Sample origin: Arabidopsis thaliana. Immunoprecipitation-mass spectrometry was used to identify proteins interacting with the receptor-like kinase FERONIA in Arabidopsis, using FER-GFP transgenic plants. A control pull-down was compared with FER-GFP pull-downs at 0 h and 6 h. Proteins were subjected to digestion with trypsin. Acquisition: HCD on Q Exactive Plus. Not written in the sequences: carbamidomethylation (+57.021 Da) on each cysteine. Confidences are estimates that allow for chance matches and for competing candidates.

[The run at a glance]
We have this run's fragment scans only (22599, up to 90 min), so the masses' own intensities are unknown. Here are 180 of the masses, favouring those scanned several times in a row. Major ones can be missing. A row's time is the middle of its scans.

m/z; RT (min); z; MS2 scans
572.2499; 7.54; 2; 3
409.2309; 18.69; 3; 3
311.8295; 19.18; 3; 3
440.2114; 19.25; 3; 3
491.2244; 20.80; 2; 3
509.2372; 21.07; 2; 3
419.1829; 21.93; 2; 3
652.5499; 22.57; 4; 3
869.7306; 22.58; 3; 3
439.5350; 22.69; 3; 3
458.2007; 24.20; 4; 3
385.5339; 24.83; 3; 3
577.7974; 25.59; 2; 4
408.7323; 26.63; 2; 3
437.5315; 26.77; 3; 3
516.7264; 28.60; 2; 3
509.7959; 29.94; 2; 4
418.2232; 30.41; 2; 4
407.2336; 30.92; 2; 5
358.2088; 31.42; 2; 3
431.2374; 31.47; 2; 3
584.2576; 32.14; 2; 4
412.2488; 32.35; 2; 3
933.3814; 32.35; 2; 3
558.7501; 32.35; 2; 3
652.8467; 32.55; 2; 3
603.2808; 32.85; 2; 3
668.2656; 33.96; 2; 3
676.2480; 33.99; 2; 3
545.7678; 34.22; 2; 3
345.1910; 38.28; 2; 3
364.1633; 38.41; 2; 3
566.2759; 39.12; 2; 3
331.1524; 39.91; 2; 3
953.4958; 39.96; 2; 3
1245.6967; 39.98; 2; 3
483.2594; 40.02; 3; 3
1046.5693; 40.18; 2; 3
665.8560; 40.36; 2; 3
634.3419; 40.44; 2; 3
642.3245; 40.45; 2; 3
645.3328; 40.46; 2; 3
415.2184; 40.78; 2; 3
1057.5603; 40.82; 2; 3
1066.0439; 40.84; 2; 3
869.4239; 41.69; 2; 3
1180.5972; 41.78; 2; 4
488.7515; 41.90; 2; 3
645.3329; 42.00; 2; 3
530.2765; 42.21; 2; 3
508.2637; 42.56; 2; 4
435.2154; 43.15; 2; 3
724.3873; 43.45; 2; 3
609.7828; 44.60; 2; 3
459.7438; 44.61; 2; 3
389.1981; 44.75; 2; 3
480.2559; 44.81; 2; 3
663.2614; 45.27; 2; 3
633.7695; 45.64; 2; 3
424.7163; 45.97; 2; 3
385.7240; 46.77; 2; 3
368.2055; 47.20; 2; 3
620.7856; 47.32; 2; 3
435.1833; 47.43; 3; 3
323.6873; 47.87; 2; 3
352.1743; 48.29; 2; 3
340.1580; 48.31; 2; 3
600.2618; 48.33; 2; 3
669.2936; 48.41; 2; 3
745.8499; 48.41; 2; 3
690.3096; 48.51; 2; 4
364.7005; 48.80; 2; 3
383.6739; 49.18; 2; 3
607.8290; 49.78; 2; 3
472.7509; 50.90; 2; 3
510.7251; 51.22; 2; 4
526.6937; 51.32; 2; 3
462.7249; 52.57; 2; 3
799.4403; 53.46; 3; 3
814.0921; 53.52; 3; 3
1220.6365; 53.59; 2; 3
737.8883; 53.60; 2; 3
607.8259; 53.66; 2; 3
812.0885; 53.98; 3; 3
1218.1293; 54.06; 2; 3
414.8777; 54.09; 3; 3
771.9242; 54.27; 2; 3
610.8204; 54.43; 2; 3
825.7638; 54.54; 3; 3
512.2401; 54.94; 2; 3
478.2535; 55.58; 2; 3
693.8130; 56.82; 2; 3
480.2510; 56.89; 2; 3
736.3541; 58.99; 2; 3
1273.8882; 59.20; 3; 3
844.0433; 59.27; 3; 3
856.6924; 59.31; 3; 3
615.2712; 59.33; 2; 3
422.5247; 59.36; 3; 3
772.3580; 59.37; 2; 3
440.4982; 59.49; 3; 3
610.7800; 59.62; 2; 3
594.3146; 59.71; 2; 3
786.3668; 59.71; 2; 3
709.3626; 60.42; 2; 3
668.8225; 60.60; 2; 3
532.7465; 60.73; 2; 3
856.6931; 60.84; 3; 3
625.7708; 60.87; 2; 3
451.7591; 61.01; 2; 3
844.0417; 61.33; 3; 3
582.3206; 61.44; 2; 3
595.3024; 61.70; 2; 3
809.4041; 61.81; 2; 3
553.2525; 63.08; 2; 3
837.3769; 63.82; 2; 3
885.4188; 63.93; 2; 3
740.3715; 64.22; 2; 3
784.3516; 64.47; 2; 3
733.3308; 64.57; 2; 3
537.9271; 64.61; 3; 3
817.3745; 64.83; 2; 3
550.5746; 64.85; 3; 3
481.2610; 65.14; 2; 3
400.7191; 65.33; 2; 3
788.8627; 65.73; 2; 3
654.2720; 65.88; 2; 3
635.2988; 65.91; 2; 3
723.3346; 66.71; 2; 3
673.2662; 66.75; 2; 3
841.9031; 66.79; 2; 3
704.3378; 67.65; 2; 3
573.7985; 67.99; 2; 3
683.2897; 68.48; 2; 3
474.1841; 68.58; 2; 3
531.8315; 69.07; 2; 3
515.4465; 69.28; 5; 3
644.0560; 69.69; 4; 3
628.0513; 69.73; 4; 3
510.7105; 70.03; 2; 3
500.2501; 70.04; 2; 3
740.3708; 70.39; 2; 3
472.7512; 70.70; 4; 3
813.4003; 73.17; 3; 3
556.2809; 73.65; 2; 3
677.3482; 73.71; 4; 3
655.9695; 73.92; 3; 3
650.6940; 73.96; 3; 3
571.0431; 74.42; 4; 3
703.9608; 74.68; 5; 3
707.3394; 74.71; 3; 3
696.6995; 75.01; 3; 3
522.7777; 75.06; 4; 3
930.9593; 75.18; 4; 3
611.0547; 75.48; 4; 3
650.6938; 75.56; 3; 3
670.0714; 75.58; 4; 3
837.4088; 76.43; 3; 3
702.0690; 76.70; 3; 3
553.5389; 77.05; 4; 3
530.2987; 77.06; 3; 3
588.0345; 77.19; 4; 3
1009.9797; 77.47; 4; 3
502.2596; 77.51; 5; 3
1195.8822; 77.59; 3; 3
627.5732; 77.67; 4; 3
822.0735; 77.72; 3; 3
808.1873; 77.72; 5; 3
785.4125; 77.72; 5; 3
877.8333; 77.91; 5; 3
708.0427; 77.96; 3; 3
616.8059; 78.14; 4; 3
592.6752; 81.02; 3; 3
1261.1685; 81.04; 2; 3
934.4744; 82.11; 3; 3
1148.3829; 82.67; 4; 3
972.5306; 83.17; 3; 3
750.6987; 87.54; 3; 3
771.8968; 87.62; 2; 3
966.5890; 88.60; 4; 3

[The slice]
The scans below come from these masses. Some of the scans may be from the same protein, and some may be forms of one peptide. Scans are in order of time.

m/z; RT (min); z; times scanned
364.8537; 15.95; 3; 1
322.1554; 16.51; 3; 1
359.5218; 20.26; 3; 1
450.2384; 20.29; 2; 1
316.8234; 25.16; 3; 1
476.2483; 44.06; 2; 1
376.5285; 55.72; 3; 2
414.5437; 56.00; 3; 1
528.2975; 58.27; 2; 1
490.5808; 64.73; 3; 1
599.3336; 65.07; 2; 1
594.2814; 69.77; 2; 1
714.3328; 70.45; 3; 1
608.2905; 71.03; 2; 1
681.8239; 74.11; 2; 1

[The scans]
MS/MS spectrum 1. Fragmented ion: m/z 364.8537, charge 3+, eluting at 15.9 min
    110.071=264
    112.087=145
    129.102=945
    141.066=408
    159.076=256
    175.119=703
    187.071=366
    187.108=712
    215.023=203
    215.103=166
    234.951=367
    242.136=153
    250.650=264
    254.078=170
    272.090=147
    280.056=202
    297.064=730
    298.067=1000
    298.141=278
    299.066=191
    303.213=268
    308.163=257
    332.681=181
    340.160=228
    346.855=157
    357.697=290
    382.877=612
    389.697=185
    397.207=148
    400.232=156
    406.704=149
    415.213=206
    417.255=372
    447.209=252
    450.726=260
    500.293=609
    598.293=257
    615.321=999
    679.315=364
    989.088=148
Ion assignments: 112.087 imm R-17 | 175.119 y1 | 298.141 b3-17 | 303.213 y2 | 308.163 y5-64^2+ | 340.160 y5^2+ | 357.697 y6-64^2+ | 389.697 y6^2+ | 397.207 b4-17 | 400.232 y3-17 | 415.213 y7-64^2+ | 417.255 y3 | 447.209 y7^2+ | 500.293 y4-64 | 615.321 y5-64 | 679.315 y5
Candidate: KADVDM(ox)NKR
Probability: 99%
Protein: Small ribosomal subunit protein uS13z/uS13y/uS13x (RPS18A, P34788)

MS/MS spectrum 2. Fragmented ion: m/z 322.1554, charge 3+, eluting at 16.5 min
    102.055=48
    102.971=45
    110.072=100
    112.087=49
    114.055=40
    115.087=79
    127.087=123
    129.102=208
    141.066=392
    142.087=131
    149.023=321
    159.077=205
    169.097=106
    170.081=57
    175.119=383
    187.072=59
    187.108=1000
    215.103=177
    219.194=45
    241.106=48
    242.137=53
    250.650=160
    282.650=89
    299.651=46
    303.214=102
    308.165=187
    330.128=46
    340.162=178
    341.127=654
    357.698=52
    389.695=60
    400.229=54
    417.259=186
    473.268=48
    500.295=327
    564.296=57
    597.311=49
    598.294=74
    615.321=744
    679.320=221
Compared with scan 1, this peptide measures about 128.09 Da lighter. The peaks in common include that scan's y1, y2, y3, y5, y5^2+ and y6^2+.
Ion assignments: 112.087 imm R-17 | 159.077 a2 | 175.119 y1 | 187.072 b2 | 250.650 y4-64^2+ | 282.650 y4^2+ | 303.214 y2 | 308.165 y5-64^2+ | 330.128 int(DVD) | 340.162 y5^2+ | 357.698 y6-64^2+ | 389.695 y6^2+ | 400.229 y3-17 | 417.259 y3 | 500.295 y4-64 | 564.296 y4 | 615.321 y5-64 | 679.320 y5
Candidate: ADVDM(ox)NKR
Probability: 99%
Protein: Small ribosomal subunit protein uS13z/uS13y/uS13x (RPS18A, P34788)

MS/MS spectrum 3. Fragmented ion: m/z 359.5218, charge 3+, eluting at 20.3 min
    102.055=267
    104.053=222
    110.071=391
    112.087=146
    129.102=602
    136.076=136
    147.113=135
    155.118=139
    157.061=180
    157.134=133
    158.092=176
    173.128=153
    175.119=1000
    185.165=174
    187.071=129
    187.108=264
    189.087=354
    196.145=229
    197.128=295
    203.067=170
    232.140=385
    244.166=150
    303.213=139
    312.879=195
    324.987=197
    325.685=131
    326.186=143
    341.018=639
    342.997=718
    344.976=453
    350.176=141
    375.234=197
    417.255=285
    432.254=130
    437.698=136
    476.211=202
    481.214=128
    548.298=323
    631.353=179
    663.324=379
Relative to scan 1, the neutral mass is about 16.00 Da lighter. Shared peaks include scan 1's y1, y2 and y3. Moved by the same mass: scan 1's y5 to 663.324.
Ion assignments: 104.053 imm M | 112.087 imm R-17 | 158.092 y1-17 | 175.119 y1 | 303.213 y2 | 417.255 y3 | 548.298 y4 | 663.324 y5
Candidate: KADVDMNKR
Probability: 99%
Protein: Small ribosomal subunit protein uS13z/uS13y/uS13x (RPS18A, P34788)

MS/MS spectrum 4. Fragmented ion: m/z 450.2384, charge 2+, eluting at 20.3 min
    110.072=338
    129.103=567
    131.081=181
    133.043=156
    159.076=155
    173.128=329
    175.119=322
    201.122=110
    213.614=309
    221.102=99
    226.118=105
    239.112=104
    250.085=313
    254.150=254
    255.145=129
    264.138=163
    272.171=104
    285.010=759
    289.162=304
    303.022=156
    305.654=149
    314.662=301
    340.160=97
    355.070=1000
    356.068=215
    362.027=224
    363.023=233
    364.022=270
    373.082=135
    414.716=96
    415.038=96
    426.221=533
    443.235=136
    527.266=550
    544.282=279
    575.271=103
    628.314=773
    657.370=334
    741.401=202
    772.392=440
Ion assignments: 110.072 imm H | 131.081 a2 | 159.076 b2 | 173.128 int(SL-28) | 175.119 y1 | 201.122 int(SL) | 213.614 y4^2+ | 221.102 int(TH-18) | 239.112 int(TH) | 254.150 b3-18 | 264.138 y5^2+ | 289.162 y3 | 305.654 y6-18^2+ | 314.662 y6^2+ | 340.160 int(TTH) | 414.716 y8^2+ | 426.221 y4 | 527.266 y5 | 628.314 y6 | 741.401 y7
Candidate: ASLTTHGGR
Probability: 98%
Protein: Gibberellin-regulated protein 1 (GASA1, P46689) (or a close relative)

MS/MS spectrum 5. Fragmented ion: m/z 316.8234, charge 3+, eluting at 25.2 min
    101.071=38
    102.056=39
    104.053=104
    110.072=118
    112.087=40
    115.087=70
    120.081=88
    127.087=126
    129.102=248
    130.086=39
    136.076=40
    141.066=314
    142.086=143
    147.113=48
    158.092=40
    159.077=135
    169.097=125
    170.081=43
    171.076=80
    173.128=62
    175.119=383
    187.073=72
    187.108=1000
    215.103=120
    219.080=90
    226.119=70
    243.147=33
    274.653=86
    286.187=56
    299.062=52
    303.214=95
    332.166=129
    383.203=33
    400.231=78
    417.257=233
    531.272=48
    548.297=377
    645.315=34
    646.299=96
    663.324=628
Relative to scan 2, the neutral mass is about 16.00 Da lighter. The peaks in common include that scan's b2, y1, y2 and y3. Moved by the same mass, divided by the ion's charge: that scan's y4 to 548.297, y4^2+ to 274.653, y5 to 663.324, y5^2+ to 332.166.
Ion assignments: 104.053 imm M | 112.087 imm R-17 | 158.092 y1-17 | 159.077 a2 | 175.119 y1 | 187.073 b2 | 187.108 int(DV-28) | 215.103 int(DV) | 243.147 int(NK) | 274.653 y4^2+ | 286.187 y2-17 | 303.214 y2 | 332.166 y5^2+ | 400.231 y3-17 | 417.257 y3 | 531.272 y4-17 | 548.297 y4 | 645.315 y5-18 | 646.299 y5-17 | 663.324 y5
Candidate: ADVDMNKR
Probability: 99%
Protein: Small ribosomal subunit protein uS13z/uS13y/uS13x (RPS18A, P34788)

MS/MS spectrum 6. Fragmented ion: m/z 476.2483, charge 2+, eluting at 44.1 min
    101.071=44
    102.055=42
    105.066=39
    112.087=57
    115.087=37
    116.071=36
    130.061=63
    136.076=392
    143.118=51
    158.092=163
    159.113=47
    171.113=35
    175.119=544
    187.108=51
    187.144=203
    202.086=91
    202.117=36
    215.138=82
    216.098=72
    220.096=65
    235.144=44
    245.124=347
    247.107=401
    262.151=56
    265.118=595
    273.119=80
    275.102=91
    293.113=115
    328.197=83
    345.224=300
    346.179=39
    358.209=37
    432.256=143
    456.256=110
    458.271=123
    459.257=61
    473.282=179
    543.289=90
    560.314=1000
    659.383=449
Ion assignments: -
Candidate: not identified

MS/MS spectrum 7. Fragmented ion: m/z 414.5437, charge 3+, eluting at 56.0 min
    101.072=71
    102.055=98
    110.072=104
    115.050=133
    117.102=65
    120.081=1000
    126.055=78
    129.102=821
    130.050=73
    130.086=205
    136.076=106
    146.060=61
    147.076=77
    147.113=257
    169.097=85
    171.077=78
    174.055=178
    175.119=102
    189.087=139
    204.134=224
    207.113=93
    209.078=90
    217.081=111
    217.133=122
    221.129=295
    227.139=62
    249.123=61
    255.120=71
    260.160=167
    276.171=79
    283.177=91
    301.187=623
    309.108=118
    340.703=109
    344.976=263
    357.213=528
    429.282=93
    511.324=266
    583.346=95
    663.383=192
Ion assignments: 102.055 imm E | 115.050 b2 | 120.081 imm F | 129.102 y1-18 | 130.086 y1-17 | 147.113 y1 | 204.134 y2 | 283.177 y3-18 | 301.187 y3 | 429.282 y4 | 663.383 y6
Candidate: GGSETFSFKPGK
Probability: 99%
Protein: Oxygen-evolving enhancer protein 1-1, chloroplastic (PSBO1, P23321)

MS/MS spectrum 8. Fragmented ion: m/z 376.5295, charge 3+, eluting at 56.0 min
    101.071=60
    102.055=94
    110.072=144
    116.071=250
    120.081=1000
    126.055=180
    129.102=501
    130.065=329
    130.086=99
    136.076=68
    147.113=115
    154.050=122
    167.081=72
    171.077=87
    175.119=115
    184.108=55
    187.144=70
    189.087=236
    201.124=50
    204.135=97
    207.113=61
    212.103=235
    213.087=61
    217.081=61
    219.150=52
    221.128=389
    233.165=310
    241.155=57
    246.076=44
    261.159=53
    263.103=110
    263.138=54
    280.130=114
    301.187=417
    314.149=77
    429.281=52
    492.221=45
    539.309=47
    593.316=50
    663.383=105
Compared with scan 7, the neutral mass is about 114.04 Da lighter. Recurring here: that scan's y1, y2, y3, y4 and y6.
Ion assignments: 102.055 imm E | 120.081 imm F | 129.102 y1-18 | 130.086 y1-17 | 147.113 y1 | 189.087 a2 | 204.135 y2 | 217.081 b2 | 301.187 y3 | 429.281 y4 | 663.383 y6
Candidate: SETFSFKPGK
Probability: 99%
Protein: Oxygen-evolving enhancer protein 1-1, chloroplastic (PSBO1, P23321)

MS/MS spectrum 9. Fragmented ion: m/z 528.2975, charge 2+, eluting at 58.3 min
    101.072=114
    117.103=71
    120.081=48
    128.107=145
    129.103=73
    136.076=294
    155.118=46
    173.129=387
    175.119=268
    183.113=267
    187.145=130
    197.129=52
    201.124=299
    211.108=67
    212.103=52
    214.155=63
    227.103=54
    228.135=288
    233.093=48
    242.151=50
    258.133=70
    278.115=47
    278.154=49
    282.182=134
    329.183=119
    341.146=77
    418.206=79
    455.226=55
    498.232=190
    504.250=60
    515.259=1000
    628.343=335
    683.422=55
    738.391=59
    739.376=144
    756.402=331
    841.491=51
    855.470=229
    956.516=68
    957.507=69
Ion assignments: 101.072 imm Q | 173.129 a2 | 175.119 y1 | 183.113 b2-18 | 201.124 b2 | 212.103 int(PGG) | 214.155 int(QL-28) | 228.135 int(VQ) | 242.151 int(QL) | 258.133 y5^2+ | 282.182 b3-18 | 329.183 int(TVQ) | 341.146 int(PGGE) | 418.206 y4 | 498.232 y5-17 | 515.259 y5 | 628.343 y6 | 738.391 y7-18 | 739.376 y7-17 | 756.402 y7 | 855.470 y8 | 956.516 y9
Candidate: VTVQLPGGER
Probability: 99%
Protein: Oxygen-evolving enhancer protein 1-1, chloroplastic (PSBO1, P23321) (or a close relative)

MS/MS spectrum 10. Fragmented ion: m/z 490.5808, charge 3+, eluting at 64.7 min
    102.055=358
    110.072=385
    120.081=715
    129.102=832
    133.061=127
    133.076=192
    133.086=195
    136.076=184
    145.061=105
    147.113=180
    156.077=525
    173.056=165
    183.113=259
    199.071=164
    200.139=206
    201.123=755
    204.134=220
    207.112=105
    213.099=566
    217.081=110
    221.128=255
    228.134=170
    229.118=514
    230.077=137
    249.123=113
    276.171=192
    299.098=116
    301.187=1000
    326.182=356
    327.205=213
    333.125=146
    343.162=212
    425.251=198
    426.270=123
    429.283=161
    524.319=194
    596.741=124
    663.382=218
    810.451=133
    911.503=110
Against scan 7, this peptide measures about 228.11 Da heavier. The peaks in common include that scan's y1, y2, y3, y4 and y6. Shifted by that mass: that scan's b2 to 343.162 (b4 here).
Ion assignments: 102.055 imm E | 120.081 imm F | 129.102 y1-18 | 147.113 y1 | 201.123 a2 | 204.134 y2 | 229.118 b2 | 230.077 int(DGG) | 301.187 y3 | 343.162 b4 | 429.283 y4 | 663.382 y6 | 810.451 y7 | 911.503 y8
Candidate: IDGGSETFSFKPGK
Probability: 99%
Protein: Oxygen-evolving enhancer protein 1-1, chloroplastic (PSBO1, P23321)

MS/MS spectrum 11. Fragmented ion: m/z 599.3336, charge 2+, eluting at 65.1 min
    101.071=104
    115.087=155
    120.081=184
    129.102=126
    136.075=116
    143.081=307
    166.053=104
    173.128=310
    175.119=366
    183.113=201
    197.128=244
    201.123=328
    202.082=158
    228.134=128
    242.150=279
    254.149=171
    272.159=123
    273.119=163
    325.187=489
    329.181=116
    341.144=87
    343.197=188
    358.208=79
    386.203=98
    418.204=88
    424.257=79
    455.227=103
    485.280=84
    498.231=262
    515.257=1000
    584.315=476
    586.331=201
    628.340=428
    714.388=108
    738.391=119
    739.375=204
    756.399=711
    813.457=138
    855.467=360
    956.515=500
Against scan 9, this peptide measures about 142.07 Da heavier. The peaks in common include that scan's y1, y4, y5, y6, y7, y8 and y9. Shifted by that mass: that scan's b2 to 343.197 (b4 here).
Ion assignments: 101.071 imm Q | 115.087 a2 | 143.081 b2 | 173.128 int(VT-28) | 175.119 y1 | 183.113 int(VT-18) | 201.123 int(VT) | 228.134 int(VQ) | 242.150 b3 | 254.149 int(AVT-18) | 272.159 int(AVT) | 325.187 b4-18 | 329.181 int(TVQ) | 341.144 int(PGGE) | 343.197 b4 | 418.204 y4 | 424.257 b5-18 | 498.231 y5-17 | 515.257 y5 | 628.340 y6 | 738.391 y7-18 | 739.375 y7-17 | 756.399 y7 | 855.467 y8 | 956.515 y9
Candidate: AAVTVQLPGGER
Probability: 99%
Protein: Oxygen-evolving enhancer protein 1-1, chloroplastic (PSBO1, P23321) (or a close relative)

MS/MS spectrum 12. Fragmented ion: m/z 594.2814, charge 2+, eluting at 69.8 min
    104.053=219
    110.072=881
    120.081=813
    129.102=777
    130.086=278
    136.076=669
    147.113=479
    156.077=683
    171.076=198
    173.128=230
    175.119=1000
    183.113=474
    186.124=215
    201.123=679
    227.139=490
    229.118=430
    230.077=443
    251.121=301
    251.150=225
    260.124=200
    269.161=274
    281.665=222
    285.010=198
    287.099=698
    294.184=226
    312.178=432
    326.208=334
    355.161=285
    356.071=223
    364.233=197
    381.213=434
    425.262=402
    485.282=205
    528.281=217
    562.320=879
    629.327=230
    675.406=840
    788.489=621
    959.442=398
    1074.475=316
Relative to scan 10, this peptide measures about 282.17 Da lighter. Shared peaks include that scan's b2 and y1. Shifted by that mass: that scan's y6 to 381.213 (y3 here), y7 to 528.281 (y4 here), y8 to 629.327 (y5 here).
Ion assignments: 120.081 imm F | 129.102 y1-18 | 130.086 y1-17 | 147.113 y1 | 201.123 a2 | 229.118 b2 | 230.077 int(DGG) | 294.184 y2 | 381.213 y3 | 528.281 y4 | 629.327 y5 | 959.442 y9 | 1074.475 y10
Candidate: IDGGSETFSFK
Probability: 99%
Protein: Oxygen-evolving enhancer protein 1-1, chloroplastic (PSBO1, P23321) (or a close relative)

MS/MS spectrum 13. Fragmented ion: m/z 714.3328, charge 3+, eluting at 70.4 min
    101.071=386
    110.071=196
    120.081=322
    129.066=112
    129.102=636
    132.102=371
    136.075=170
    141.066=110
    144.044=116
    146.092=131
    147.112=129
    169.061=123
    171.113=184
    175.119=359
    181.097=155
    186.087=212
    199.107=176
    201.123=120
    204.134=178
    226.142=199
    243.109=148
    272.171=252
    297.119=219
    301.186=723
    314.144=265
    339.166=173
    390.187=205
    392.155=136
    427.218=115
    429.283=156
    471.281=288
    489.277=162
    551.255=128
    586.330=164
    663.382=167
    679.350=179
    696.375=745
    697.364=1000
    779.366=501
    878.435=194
Compared with scan 10, the neutral mass is about 671.26 Da heavier. Shared peaks include that scan's y1, y2, y3, y4 and y6.
Ion assignments: 101.071 imm Q | 120.081 imm F | 129.102 y1-18 | 147.112 y1 | 169.061 b2-17 | 186.087 b2 | 204.134 y2 | 297.119 b3-17 | 301.186 y3 | 314.144 b3 | 427.218 int(PTID) | 429.283 y4 | 663.382 y6
Candidate: ANQCPTIDGGSETFSFKPGK
Probability: 90%
Protein: Oxygen-evolving enhancer protein 1-1, chloroplastic (PSBO1, P23321)

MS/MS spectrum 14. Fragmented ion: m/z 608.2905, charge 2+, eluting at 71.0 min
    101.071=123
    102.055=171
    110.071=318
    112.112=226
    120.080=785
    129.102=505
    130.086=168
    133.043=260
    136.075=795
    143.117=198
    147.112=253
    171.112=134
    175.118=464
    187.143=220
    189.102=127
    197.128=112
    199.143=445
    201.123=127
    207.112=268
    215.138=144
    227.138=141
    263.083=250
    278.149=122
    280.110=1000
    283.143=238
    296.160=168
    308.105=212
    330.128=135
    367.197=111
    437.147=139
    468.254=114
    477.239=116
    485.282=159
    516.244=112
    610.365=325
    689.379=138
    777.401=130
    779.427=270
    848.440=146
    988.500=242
Ion assignments: 102.055 imm E | 120.080 imm F | 129.102 y1-18 | 130.086 y1-17 | 133.043 a1 | 147.112 y1 | 280.110 a2 | 308.105 b2 | 437.147 b3 | 779.427 y7
Candidate: CFEPTSFTVK
Probability: 35%
Protein: Oxygen-evolving enhancer protein 1-1, chloroplastic (PSBO1, P23321) (or a close relative), if the peptide is right

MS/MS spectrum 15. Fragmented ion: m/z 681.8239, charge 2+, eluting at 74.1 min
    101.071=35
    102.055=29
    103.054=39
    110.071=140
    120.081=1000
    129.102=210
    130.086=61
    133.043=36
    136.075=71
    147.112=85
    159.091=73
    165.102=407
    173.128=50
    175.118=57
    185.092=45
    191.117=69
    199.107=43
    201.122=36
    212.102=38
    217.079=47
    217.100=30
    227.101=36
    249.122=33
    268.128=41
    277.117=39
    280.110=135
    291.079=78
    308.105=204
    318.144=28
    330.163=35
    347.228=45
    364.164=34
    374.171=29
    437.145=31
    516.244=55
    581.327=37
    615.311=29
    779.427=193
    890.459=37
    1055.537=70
Ion assignments: 102.055 imm E | 120.081 imm F | 129.102 y1-18 | 130.086 y1-17 | 133.043 imm C(cam) | 147.112 y1 | 173.128 int(TV-28) | 199.107 int(PT) | 201.122 int(TV) | 227.101 int(EP) | 249.122 int(FT) | 277.117 int(FE) | 280.110 a2 | 308.105 b2 | 347.228 y3 | 374.171 int(FEP) | 437.145 int(CFE) | 581.327 y5 | 779.427 y7 | 890.459 y8-18 | 1055.537 y9
Candidate: FCFEPTSFTVK
Probability: 99%
Protein: Oxygen-evolving enhancer protein 1-1, chloroplastic (PSBO1, P23321) (or a close relative)

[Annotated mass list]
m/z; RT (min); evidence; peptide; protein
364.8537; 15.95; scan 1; KADVDM(ox)NKR; RPS18A
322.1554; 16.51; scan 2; ADVDM(ox)NKR; RPS18A
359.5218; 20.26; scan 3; KADVDMNKR; RPS18A
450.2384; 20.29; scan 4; ASLTTHGGR; GASA1 (or a close relative)
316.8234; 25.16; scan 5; ADVDMNKR; RPS18A
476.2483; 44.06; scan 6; unassigned; -
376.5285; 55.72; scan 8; SETFSFKPGK; PSBO1
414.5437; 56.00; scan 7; GGSETFSFKPGK; PSBO1
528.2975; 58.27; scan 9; VTVQLPGGER; PSBO1 (or a close relative)
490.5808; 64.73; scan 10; IDGGSETFSFKPGK; PSBO1
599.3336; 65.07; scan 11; AAVTVQLPGGER; PSBO1 (or a close relative)
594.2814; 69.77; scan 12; IDGGSETFSFK; PSBO1 (or a close relative)
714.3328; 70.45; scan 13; ANQCPTIDGGSETFSFKPGK; PSBO1
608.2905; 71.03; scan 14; CFEPTSFTVK (only a guess); PSBO1 (or a close relative), if the peptide is right
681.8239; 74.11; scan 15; FCFEPTSFTVK; PSBO1 (or a close relative)

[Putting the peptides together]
- Scans 1, 2, 3 and 5: 2 peptides of Small ribosomal subunit protein uS13z/uS13y/uS13x (RPS18A, P34788). These scans cover residues 47-55 of its 152 residues.
- Scans 7, 8, 9, 10, 11, 12, 13 and 15: 8 peptides of Oxygen-evolving enhancer protein 1-1, chloroplastic (PSBO1, P23321). These scans cover residues 111-130, 136-146 and 197-208 of its 332 residues. 4 of the peptides could also come from a close relative. Scan 14 may belong here too.